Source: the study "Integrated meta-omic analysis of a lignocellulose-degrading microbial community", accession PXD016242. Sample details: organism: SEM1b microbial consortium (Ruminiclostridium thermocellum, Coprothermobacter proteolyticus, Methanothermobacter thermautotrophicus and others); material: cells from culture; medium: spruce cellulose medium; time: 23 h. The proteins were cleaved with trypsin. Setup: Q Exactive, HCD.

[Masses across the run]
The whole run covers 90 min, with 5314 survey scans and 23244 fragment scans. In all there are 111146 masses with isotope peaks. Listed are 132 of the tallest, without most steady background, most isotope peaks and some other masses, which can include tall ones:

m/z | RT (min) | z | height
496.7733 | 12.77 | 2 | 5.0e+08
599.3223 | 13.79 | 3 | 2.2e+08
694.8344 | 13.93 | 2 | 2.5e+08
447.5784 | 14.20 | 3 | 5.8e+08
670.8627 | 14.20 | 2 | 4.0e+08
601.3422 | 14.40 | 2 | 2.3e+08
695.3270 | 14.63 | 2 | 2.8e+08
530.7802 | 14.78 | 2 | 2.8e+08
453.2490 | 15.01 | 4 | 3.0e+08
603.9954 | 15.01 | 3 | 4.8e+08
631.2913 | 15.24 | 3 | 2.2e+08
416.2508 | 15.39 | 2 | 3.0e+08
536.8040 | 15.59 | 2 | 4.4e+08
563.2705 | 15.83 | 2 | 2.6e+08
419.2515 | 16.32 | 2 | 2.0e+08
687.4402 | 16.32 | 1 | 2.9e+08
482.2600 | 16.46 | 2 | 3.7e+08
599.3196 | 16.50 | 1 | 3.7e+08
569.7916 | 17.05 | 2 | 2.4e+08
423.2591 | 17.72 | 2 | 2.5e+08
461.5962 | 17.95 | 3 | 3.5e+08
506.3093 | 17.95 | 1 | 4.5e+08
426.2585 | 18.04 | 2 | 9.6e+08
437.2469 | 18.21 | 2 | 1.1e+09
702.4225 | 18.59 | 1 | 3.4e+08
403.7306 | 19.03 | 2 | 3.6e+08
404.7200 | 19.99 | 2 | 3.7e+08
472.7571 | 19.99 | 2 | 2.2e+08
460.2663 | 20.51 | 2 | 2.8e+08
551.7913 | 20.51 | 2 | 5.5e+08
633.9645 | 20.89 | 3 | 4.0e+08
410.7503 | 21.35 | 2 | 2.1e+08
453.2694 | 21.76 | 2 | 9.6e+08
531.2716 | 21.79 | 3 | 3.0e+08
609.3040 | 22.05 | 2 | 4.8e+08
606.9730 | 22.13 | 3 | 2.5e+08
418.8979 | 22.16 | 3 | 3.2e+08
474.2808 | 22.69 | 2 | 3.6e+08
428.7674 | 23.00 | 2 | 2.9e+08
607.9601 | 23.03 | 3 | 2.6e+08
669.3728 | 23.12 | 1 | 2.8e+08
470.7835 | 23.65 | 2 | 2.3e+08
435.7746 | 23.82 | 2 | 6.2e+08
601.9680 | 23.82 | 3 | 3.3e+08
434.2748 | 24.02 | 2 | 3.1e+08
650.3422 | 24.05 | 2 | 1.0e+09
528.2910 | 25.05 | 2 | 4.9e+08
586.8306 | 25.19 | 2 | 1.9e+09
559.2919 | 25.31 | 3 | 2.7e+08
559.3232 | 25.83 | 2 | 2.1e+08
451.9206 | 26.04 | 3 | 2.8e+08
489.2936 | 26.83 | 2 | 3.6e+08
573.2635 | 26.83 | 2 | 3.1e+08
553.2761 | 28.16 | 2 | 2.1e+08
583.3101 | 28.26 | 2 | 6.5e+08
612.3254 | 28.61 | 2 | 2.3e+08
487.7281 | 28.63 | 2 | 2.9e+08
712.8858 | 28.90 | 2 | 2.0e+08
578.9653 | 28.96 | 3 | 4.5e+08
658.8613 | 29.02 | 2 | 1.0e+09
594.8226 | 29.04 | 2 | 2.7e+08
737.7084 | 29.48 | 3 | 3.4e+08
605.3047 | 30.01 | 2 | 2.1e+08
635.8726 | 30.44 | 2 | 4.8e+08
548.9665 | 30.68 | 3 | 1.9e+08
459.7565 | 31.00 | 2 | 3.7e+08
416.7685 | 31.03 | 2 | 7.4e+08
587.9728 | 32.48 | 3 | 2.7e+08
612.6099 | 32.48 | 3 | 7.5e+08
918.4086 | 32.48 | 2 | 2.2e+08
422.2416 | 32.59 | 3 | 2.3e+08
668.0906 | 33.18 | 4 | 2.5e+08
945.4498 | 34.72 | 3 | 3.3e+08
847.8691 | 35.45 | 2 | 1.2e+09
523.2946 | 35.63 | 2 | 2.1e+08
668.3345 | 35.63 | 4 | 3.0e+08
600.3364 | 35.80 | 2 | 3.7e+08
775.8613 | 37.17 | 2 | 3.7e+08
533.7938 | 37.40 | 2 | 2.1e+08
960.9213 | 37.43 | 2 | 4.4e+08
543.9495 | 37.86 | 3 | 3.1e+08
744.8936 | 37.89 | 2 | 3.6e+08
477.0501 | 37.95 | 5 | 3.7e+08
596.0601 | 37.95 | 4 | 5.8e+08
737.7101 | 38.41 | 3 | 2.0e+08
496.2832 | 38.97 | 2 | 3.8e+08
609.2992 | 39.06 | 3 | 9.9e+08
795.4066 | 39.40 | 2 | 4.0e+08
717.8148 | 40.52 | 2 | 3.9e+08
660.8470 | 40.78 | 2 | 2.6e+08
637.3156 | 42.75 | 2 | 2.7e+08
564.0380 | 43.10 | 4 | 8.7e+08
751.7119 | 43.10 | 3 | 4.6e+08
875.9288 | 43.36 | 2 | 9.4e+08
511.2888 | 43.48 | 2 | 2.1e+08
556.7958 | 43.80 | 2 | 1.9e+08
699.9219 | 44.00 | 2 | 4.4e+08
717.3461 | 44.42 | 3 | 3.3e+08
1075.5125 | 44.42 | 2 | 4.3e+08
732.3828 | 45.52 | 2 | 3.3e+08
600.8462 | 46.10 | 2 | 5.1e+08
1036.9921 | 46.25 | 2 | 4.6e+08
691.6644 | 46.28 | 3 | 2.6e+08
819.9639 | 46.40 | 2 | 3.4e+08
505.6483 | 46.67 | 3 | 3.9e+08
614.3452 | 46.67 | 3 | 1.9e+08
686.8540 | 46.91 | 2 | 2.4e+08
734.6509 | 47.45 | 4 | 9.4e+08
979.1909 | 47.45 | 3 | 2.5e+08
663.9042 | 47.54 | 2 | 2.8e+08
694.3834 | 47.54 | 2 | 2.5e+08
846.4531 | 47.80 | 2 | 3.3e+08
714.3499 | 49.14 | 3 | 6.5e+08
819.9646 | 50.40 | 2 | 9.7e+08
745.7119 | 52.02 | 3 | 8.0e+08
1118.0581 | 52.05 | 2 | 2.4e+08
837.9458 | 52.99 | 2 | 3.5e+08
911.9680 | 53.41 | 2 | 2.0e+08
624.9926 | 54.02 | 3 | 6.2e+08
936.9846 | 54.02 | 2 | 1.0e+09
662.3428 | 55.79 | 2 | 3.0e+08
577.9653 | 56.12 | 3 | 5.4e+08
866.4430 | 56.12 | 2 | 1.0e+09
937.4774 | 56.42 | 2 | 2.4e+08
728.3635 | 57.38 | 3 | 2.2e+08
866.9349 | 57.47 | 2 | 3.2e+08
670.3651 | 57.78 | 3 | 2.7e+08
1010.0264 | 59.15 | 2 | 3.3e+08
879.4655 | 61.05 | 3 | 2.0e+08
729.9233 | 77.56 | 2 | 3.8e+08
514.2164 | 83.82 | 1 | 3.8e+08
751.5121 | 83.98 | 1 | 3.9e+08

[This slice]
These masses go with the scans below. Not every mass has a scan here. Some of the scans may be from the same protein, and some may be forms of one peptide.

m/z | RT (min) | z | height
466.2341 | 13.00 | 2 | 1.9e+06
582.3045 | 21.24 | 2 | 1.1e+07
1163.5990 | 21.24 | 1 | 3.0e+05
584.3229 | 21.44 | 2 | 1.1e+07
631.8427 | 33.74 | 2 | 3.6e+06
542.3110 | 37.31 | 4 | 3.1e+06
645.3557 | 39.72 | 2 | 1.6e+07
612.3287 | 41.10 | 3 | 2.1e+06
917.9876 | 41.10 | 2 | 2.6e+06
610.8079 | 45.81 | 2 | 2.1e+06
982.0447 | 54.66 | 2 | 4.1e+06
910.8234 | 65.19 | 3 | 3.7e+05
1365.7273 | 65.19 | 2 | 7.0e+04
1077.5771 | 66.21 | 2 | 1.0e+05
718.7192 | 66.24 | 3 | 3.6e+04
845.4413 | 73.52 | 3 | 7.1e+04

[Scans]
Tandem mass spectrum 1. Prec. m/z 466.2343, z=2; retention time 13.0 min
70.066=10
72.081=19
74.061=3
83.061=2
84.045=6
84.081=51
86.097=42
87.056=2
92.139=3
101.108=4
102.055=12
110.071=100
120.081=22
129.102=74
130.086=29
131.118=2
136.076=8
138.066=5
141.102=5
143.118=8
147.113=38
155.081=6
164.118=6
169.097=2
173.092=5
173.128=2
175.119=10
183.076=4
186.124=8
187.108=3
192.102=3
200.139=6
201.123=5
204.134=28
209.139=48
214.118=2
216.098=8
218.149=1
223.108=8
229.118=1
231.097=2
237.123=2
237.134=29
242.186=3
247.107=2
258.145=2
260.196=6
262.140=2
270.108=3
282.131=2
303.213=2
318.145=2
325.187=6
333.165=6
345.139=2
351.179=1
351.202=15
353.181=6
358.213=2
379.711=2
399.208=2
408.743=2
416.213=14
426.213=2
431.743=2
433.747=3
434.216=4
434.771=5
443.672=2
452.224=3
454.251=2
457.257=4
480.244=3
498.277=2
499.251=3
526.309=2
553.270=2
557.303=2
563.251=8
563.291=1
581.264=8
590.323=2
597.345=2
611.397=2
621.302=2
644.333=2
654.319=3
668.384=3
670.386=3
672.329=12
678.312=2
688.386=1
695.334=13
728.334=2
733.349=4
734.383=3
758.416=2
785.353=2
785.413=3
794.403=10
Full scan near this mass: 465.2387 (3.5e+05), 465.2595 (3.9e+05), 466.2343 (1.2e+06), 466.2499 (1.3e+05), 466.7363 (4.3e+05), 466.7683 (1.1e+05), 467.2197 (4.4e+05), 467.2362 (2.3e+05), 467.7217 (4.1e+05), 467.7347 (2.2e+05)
Leading candidate: HVNTEFGK
Assignment confidence: 99%
Ion assignments:
y1+: 147.113
y2+: 204.134
y3+: 351.202
y4+: 480.244
y6+: 695.334
y7+: 794.403
b2+: 237.134
b3+: 351.179
b4+: 452.224
b5+: 581.264
b6+: 728.334
b7+: 785.353
y1-H2O+: 129.102
y1-NH3+: 130.086
y2-H2O+: 186.124
y2-NH3+: 187.108
y6-NH3+: 678.312
b3-H2O+: 333.165
b4-H2O+: 434.216
b5-H2O+: 563.251
b5-H2O++: 282.131
a2+: 209.139
a5+: 553.270
internal-VN: 214.118
internal-NT: 216.098
internal-TE: 231.097
internal-NTE: 345.139
imm(V): 72.081
imm(T): 74.061
imm(E-H2O): 84.045
imm(K-NH3): 84.081
imm(N): 87.056
imm(K): 101.108
imm(E): 102.055
imm(H): 110.071
imm(F): 120.081
Further peaks fit a co-eluting peptide: YTAVVSHR (2+), giving y1+ 175.119, y3+ 399.208, y4+ 498.277, y5+ 597.345, y6+ 668.384

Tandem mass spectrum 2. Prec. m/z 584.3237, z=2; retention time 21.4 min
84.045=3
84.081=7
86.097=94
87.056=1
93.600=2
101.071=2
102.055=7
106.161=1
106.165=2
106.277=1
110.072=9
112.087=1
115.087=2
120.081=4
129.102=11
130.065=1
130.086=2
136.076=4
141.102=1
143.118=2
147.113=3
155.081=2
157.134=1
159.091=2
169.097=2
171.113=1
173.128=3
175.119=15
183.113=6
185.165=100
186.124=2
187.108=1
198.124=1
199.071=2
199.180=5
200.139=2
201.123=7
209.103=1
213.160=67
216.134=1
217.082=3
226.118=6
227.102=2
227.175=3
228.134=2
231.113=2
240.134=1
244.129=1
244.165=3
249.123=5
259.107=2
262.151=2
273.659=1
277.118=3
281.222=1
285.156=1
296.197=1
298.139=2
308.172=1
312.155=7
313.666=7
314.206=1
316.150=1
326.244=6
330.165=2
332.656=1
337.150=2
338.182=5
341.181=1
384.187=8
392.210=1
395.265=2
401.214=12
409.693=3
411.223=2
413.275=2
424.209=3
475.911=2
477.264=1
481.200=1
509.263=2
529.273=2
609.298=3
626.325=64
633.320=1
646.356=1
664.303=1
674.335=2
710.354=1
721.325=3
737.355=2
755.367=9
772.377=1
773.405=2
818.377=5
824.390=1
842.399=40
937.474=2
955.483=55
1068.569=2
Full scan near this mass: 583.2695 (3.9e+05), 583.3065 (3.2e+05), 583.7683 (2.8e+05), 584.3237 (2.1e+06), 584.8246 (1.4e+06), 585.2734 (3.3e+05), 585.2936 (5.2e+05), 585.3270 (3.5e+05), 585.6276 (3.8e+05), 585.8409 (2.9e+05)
Leading candidate: VILSEPQPER
Assignment confidence: 99%
Ion assignments:
y1+: 175.119
y3+: 401.214
y4+: 529.273
y5+: 626.325
y5++: 313.666
y6+: 755.367
y7+: 842.399
y8+: 955.483
y9+: 1068.569
b2+: 213.160
b3+: 326.244
b4+: 413.275
y3-NH3+: 384.187
y5-NH3+: 609.298
y6-H2O+: 737.355
y7-H2O+: 824.390
y8-H2O+: 937.474
b4-H2O+: 395.265
a2+: 185.165
internal-LS-CO: 173.128
internal-LS-H2O: 183.113
internal-PQ-CO: 198.124
internal-SE-H2O: 199.071
internal-IL-CO: 199.180
internal-LS: 201.123
internal-SE: 217.082
internal-PQ: 226.118
internal-EP: 227.102
internal-IL: 227.175
internal-ILS-H2O: 296.197
internal-LSE-H2O: 312.155
internal-ILS: 314.206
internal-LSE: 330.165
imm(E-H2O): 84.045
imm(L/I): 86.097
imm(Q): 101.071
imm(E): 102.055
imm(R-NH3): 112.087

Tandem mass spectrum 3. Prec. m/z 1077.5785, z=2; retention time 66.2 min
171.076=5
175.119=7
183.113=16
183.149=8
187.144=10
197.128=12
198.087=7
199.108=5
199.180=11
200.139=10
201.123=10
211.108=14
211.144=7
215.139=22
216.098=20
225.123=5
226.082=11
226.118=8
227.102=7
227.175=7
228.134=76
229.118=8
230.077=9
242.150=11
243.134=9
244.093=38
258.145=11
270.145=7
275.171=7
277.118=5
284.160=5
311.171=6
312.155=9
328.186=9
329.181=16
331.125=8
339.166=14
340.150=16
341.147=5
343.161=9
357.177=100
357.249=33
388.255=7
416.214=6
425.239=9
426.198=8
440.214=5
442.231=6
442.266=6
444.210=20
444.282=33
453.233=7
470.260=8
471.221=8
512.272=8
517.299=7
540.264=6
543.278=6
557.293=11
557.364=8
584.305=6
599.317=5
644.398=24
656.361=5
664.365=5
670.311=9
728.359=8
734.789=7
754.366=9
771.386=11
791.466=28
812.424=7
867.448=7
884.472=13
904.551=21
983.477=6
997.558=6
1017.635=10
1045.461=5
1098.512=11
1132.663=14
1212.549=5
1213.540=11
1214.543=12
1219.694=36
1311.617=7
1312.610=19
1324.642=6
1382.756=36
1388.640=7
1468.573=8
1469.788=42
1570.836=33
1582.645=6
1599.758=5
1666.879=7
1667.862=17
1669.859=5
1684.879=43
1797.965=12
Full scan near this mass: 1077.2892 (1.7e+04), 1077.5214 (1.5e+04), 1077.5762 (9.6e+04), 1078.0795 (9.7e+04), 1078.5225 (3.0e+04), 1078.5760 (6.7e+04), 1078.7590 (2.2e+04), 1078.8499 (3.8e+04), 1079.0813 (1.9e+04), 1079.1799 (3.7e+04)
Leading candidate: INELNTSYSDIIFSLSPIK
Assignment confidence: 99%
Ion assignments:
y3+: 357.249
y4+: 444.282
y5+: 557.364
y6+: 644.398
y7+: 791.466
y8+: 904.551
y9+: 1017.635
y10+: 1132.663
y11+: 1219.694
y12+: 1382.756
y13+: 1469.788
y14+: 1570.836
y15+: 1684.879
y16+: 1797.965
b2+: 228.134
b3+: 357.177
b4+: 470.260
b5+: 584.305
y15-H2O+: 1666.879
y15-NH3+: 1667.862
b2-NH3+: 211.108
b3-H2O+: 339.166
b3-NH3+: 340.150
b4-NH3+: 453.233
b7-H2O+: 754.366
a2+: 200.139
a3+: 329.181
a4+: 442.266
internal-SL-H2O: 183.113
internal-PI-CO: 183.149
internal-NT-H2O: 198.087
internal-II-CO: 199.180
internal-SL: 201.123
internal-PI: 211.144
internal-EL-CO: 215.139
internal-NT: 216.098
internal-EL-H2O: 225.123
internal-NE-H2O: 226.082
internal-II: 227.175
internal-DI: 229.118
internal-EL: 243.134
internal-NE: 244.093
internal-LNTS: 416.214
internal-NELN: 471.221

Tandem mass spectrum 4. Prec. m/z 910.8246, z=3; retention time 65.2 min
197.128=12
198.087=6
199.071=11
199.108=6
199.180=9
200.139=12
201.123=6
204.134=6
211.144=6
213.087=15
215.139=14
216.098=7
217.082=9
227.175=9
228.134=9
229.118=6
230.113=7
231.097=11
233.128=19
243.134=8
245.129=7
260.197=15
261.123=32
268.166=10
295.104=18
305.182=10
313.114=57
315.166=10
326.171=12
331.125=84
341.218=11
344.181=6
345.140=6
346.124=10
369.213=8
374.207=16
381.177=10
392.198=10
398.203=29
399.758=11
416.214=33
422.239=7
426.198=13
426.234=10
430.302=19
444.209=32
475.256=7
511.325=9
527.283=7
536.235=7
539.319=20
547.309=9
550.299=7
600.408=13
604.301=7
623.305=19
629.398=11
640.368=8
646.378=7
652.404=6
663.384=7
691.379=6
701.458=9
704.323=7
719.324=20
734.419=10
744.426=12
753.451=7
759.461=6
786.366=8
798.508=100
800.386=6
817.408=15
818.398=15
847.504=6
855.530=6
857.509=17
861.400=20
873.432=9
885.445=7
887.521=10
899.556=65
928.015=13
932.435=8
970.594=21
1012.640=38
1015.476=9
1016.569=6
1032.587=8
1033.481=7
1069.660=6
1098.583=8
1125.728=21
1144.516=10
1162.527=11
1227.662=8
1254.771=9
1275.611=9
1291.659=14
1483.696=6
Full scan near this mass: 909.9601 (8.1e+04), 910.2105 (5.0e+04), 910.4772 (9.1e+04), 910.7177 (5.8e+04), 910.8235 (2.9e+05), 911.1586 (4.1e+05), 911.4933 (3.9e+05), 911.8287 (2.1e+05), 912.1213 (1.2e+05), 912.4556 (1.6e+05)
Leading candidate: ESNIPYITEDVNTELLTPTGLGIIK
Assignment confidence: 99%
Ion assignments:
y2+: 260.197
y4+: 430.302
y6+: 600.408
y7+: 701.458
y8+: 798.508
y8++: 399.758
y9+: 899.556
y10+: 1012.640
y11+: 1125.728
y12+: 1254.771
b2+: 217.082
b3+: 331.125
b4+: 444.209
b6+: 704.323
b7+: 817.408
b10+: 1162.527
b2-H2O+: 199.071
b3-H2O+: 313.114
b4-H2O+: 426.198
b7-NH3+: 800.386
b10-H2O+: 1144.516
a4+: 416.214
internal-IT-H2O: 197.128
internal-NT-H2O: 198.087
internal-TP: 199.108
internal-LL-CO: 199.180
internal-NI-CO: 200.139
internal-IP: 211.144
internal-TE-H2O: 213.087
internal-IT: 215.139
internal-NT: 216.098
internal-LL: 227.175
internal-NI: 228.134
internal-TE: 231.097
internal-PY-CO: 233.128
internal-EL: 243.134
internal-PY: 261.123
internal-SNI: 315.166
internal-ITE-H2O: 326.171
internal-GLGI: 341.218
internal-ITE: 344.181
internal-NTE: 345.140
internal-TED: 346.124
internal-PTGL: 369.213
internal-IPY: 374.207
internal-PTGLG: 426.234
internal-PYIT: 475.256
internal-PTGLGI: 539.319
internal-PYITE: 604.301
internal-PYITED: 719.324

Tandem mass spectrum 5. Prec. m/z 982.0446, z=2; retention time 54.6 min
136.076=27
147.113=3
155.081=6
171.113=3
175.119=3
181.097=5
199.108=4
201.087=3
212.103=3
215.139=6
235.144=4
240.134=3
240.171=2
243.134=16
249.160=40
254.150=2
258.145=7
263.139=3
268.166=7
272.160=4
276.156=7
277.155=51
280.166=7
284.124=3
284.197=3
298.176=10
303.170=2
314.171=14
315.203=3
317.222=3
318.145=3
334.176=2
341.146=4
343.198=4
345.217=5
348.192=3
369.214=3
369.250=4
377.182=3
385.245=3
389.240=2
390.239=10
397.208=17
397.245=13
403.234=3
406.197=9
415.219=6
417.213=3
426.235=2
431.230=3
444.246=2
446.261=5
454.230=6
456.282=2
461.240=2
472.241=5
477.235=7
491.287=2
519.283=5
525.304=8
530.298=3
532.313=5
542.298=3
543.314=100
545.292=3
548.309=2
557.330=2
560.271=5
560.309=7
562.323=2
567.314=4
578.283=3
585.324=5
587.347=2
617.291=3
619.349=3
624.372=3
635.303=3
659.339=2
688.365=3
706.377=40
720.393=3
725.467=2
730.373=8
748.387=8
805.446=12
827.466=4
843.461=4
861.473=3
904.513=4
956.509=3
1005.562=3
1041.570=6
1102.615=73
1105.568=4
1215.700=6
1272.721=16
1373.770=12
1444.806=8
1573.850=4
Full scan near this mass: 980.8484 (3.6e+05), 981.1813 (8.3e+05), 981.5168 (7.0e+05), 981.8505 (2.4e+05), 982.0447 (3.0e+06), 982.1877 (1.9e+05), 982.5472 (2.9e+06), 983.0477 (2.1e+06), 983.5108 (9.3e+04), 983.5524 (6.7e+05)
Leading candidate: unknown

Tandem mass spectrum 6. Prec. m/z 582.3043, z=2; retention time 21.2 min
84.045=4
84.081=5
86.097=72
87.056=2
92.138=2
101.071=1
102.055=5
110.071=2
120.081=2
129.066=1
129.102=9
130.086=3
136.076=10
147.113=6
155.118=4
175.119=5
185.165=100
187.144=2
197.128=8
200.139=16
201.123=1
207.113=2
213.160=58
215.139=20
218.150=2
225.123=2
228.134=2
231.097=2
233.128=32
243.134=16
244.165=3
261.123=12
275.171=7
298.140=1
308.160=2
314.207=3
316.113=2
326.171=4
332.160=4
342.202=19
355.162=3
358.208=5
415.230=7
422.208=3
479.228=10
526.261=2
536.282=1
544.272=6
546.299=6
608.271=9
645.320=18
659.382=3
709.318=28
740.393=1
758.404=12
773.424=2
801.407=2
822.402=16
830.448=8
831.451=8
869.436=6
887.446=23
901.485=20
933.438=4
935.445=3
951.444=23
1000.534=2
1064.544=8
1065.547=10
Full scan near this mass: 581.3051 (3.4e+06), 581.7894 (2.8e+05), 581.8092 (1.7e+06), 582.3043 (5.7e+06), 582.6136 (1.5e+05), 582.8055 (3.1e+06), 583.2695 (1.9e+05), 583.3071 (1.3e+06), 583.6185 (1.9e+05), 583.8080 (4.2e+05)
Leading candidate: VLEITEGM[Oxidation]GAK
Assignment confidence: 99%
Ion assignments:
y1+: 147.113
y2+: 218.150
y3+: 275.171
y4+: 422.208
y5+: 479.228
y6+: 608.271
y7+: 709.318
y7++: 355.162
y8+: 822.402
y9+: 951.444
b2+: 213.160
b3+: 342.202
y1-H2O+: 129.102
y1-NH3+: 130.086
y2-H2O+: 200.139
y2-NH3+: 201.123
y4-CH4SO+: 358.208
y5-CH4SO+: 415.230
y6-CH4SO+: 544.272
y7-CH4SO+: 645.320
y8-CH4SO+: 758.404
y9-CH4SO+: 887.446
y9-H2O+: 933.438
y10-CH4SO+: 1000.534
a2+: 185.165
a3+: 314.207
internal-GA-CO: 101.071
internal-GA: 129.066
internal-IT-CO: 187.144
internal-IT-H2O: 197.128
internal-IT: 215.139
internal-LE-H2O: 225.123
internal-TE: 231.097
internal-LE: 243.134
imm(E-H2O): 84.045
imm(K-NH3): 84.081
imm(L/I): 86.097
imm(E): 102.055

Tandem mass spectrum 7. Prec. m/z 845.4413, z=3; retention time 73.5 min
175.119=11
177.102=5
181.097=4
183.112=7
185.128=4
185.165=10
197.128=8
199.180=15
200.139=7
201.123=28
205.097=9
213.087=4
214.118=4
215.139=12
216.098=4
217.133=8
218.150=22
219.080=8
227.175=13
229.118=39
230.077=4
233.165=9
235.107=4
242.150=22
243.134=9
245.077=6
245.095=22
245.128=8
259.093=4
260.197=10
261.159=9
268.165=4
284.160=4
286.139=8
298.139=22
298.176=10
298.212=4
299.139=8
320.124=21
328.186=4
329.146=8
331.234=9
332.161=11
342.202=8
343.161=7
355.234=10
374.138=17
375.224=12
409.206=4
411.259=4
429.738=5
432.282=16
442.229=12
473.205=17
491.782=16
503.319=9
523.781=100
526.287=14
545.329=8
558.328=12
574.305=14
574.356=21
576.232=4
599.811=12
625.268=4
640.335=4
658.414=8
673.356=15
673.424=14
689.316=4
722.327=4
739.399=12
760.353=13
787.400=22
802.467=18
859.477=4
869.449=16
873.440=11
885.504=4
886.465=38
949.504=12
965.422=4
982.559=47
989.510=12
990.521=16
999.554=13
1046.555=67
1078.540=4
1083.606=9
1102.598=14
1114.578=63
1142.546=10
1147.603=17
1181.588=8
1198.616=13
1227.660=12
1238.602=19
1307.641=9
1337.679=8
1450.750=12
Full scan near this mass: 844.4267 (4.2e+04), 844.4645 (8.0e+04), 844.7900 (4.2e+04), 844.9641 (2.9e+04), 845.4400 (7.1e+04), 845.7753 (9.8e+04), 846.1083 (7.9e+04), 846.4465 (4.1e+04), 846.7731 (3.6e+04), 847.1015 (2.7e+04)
Leading candidate: FPSLLDNVLDLC[Carbamidomethyl]TPM[Oxidation]EVAATLAK
Assignment confidence: 99%
Ion assignments:
y2+: 218.150
y3+: 331.234
y4+: 432.282
y5+: 503.319
y6+: 574.356
y7+: 673.424
y8+: 802.467
y9+: 949.504
y10+: 1046.555
y10++: 523.781
y11+: 1147.603
y11++: 574.305
y12+: 1307.641
b2+: 245.128
b3+: 332.161
b5+: 558.328
b6+: 673.356
b7+: 787.400
b8+: 886.465
b9+: 999.554
b10+: 1114.578
b11+: 1227.660
y2-H2O+: 200.139
y2-NH3+: 201.123
y9-CH4SO+: 885.504
y10-CH4SO+: 982.559
y10-CH4SO++: 491.782
y11-CH4SO+: 1083.606
b8-NH3+: 869.449
a2+: 217.133
internal-LA: 185.128
internal-TL-H2O: 197.128
internal-LL-CO: 199.180
internal-NV: 214.118
internal-TL: 215.139
internal-LL: 227.175
internal-LD: 229.118
internal-DN: 230.077
internal-VAA: 242.150
internal-PM[Oxidation]: 245.095
internal-PSL: 298.176
internal-VLD: 328.186
internal-DNV: 329.146
internal-LLD: 342.202
internal-LDN: 343.161
internal-PM[Oxidation]E: 374.138
internal-PSLL: 411.259
internal-LDNV: 442.229
internal-PM[Oxidation]EV: 473.205
internal-PSLLD: 526.287

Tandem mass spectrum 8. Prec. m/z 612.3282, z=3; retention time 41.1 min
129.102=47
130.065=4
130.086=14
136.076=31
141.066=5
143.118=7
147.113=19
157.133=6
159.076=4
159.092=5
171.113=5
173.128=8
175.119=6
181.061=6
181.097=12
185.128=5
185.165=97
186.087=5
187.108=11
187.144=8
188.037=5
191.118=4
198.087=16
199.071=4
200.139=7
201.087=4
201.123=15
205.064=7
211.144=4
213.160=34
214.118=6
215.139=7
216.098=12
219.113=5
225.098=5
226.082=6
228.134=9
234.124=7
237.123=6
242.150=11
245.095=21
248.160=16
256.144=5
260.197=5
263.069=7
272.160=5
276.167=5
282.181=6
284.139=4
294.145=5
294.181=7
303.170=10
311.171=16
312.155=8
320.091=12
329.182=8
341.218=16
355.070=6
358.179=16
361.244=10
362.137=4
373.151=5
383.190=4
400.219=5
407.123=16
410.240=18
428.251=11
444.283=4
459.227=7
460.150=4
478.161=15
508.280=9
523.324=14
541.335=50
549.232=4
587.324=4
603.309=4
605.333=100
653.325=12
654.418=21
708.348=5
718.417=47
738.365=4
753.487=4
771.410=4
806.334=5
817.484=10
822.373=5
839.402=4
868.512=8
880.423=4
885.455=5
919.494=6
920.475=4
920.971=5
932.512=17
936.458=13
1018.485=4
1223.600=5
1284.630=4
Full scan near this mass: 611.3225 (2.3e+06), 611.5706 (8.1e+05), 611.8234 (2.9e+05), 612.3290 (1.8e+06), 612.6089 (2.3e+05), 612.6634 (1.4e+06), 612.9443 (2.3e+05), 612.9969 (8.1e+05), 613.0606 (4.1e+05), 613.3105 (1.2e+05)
Leading candidate: VIQSIASGM[Oxidation]DVLPM[Oxidation]ITK
Assignment confidence: 99%
Ion assignments:
y1+: 147.113
y2+: 248.160
y3+: 361.244
y4+: 508.280
y5+: 605.333
y5++: 303.170
y6+: 718.417
y7+: 817.484
y8+: 932.512
y11+: 1223.600
b2+: 213.160
b3+: 341.218
b4+: 428.251
b5+: 541.335
b10+: 1018.485
y1-H2O+: 129.102
y1-NH3+: 130.086
y4-CH4SO+: 444.283
y5-H2O+: 587.324
y6-CH4SO+: 654.418
y7-CH4SO+: 753.487
y8-CH4SO+: 868.512
b4-H2O+: 410.240
b5-H2O+: 523.324
b9-H2O+: 885.455
a2+: 185.165
internal-AS-H2O: 141.066
internal-IA-CO: 157.133
internal-AS: 159.076
internal-SI-CO: 173.128
internal-IA: 185.128
internal-IT-CO: 187.144
internal-QS-H2O: 198.087
internal-SI: 201.123
internal-GM[Oxidation]: 205.064
internal-LP: 211.144
internal-IT: 215.139
internal-QS: 216.098
internal-IQ: 242.150
internal-PM[Oxidation]: 245.095
internal-M[Oxidation]D: 263.069
internal-SIA: 272.160
internal-IQS-H2O: 311.171
internal-GM[Oxidation]D: 320.091
internal-IQS: 329.182
internal-LPM[Oxidation]: 358.179
internal-M[Oxidation]DV: 362.137
internal-QSIA: 400.219
internal-SGM[Oxidation]D: 407.123
internal-PM[Oxidation]IT: 459.227

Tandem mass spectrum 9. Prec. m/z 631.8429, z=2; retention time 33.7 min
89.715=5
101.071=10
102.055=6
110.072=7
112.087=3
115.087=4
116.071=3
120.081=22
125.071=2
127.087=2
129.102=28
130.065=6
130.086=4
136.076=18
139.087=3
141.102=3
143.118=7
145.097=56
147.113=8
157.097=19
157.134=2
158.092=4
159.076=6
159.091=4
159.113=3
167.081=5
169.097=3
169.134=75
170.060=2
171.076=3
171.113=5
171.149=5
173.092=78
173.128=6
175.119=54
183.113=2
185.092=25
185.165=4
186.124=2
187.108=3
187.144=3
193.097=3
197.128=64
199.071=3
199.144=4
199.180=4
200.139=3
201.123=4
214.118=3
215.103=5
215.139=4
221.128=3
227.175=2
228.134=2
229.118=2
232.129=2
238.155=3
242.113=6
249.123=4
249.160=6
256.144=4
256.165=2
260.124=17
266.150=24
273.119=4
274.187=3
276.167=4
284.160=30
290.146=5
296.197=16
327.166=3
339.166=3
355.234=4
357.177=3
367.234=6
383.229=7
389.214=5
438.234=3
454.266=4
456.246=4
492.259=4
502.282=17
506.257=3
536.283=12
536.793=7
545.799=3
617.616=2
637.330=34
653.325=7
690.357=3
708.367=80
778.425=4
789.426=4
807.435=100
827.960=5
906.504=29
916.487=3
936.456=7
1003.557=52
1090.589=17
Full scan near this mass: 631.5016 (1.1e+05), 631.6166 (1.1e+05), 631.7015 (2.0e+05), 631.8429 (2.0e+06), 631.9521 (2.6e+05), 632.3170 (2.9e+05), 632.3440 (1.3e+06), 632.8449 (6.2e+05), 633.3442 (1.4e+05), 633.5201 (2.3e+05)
Leading candidate: no reliable match

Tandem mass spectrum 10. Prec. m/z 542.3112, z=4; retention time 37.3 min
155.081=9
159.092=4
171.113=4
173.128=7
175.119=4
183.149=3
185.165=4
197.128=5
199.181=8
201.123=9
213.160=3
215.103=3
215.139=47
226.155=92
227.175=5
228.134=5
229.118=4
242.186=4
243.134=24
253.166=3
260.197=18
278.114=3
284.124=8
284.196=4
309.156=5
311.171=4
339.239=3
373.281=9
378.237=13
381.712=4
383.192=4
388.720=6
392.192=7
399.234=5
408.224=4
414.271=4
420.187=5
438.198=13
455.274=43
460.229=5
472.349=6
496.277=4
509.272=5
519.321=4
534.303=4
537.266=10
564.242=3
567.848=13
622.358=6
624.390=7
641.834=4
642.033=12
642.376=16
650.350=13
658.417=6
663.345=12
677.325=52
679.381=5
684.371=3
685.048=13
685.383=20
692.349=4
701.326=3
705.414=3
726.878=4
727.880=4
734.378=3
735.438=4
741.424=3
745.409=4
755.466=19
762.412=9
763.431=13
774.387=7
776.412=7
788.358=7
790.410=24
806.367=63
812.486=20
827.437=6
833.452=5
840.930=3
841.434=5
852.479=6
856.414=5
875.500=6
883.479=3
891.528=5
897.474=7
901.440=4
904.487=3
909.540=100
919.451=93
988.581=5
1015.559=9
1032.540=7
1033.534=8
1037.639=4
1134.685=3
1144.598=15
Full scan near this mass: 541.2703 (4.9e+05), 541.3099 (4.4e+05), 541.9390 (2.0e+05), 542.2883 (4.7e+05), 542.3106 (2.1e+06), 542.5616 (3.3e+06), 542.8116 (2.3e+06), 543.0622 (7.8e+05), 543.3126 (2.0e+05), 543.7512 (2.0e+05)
Leading candidate: none found

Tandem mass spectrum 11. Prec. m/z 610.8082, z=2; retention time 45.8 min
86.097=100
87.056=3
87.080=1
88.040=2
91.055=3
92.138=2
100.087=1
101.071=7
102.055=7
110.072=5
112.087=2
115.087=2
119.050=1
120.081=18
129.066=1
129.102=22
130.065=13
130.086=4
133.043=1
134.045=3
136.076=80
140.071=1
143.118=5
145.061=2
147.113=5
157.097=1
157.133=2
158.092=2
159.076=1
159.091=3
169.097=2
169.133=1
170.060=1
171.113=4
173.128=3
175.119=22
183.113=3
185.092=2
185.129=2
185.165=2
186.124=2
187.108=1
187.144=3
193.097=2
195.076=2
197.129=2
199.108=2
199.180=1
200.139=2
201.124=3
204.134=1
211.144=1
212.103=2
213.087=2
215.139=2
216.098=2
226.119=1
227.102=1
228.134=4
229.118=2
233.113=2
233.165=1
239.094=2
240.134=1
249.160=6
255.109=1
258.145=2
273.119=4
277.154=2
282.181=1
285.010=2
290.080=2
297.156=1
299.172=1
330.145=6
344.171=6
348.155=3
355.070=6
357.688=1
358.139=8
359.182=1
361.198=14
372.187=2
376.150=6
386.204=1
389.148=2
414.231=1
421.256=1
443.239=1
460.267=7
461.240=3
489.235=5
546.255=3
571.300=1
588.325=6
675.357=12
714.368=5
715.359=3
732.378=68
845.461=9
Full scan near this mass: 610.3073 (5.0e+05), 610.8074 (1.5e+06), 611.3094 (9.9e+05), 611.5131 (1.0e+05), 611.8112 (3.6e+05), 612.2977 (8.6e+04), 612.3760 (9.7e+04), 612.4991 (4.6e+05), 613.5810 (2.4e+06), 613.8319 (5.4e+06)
Leading candidate: [Gln->pyro-Glu]-QTYLGSQVWR
Assignment confidence: 99%
Ion assignments:
y1+: 175.119
y2+: 361.198
y3+: 460.267
y4+: 588.325
y5+: 675.357
y6+: 732.378
y7+: 845.461
b2+: 213.087
b3+: 376.150
b4+: 489.235
b5+: 546.255
y1-NH3+: 158.092
y2-NH3+: 344.171
y3-NH3+: 443.239
y4-NH3+: 571.300
y6-H2O+: 714.368
y6-NH3+: 715.359
y6-H2O++: 357.688
y7-H2O++: 414.231
b2-H2O+: 195.076
b3-H2O+: 358.139
a2+: 185.092
a3+: 348.155
a4+: 461.240
internal-LG-CO: 143.118
internal-GS: 145.061
internal-LG: 171.113
internal-QV-CO: 200.139
internal-SQ: 216.098
internal-QV: 228.134
internal-LGS-H2O: 240.134
internal-YL-CO: 249.160
internal-GSQ-H2O: 255.109
internal-LGS: 258.145
internal-GSQ: 273.119
internal-YL: 277.154
internal-GSQV: 372.187
internal-LGSQ: 386.204
imm(L/I): 86.097
imm(Q): 101.071
imm(R-NH3): 112.087
imm(Y): 136.076
imm(W): 159.091

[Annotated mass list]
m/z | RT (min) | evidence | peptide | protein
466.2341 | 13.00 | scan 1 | HVNTEFGK | larC
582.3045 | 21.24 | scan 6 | VLEITEGM[Oxidation]GAK | tdh
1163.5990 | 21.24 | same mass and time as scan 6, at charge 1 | VLEITEGM[Oxidation]GAK | tdh
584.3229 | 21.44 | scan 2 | VILSEPQPER | tdh
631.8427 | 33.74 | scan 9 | no label | -
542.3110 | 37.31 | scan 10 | no label | -
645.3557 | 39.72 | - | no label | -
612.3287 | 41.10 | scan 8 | VIQSIASGM[Oxidation]DVLPM[Oxidation]ITK | tdh
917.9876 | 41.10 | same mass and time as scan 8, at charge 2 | VIQSIASGM[Oxidation]DVLPM[Oxidation]ITK | tdh
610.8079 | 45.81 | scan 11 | [Gln->pyro-Glu]-QTYLGSQVWR | tdh
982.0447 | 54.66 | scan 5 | no label | -
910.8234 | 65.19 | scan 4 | ESNIPYITEDVNTELLTPTGLGIIK | larC
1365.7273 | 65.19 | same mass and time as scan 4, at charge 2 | ESNIPYITEDVNTELLTPTGLGIIK | larC
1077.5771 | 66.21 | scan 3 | INELNTSYSDIIFSLSPIK | murT
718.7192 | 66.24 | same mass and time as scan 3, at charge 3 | INELNTSYSDIIFSLSPIK | murT
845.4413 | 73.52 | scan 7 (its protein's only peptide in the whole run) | FPSLLDNVLDLC[Carbamidomethyl]TPM[Oxidation]EVAATLAK | napF (rests on one peptide)

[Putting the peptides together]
- Scans 1 and 4: 2 peptides of Pyridinium-3,5-bisthiocarboxylic acid mononucleotide nickel insertion protein (larC, A3DCC8, Acetivibrio thermocellus). These scans cover residues 185-209 and 345-352 of its 407 residues.
- Scans 2, 6, 8 and 11: 4 peptides of L-threonine 3-dehydrogenase Tdh (tdh, L7VMY8, Thermoclostridium stercorarium). These scans cover residues 31-40, 243-252, 276-286 and 355-371 of its 399 residues.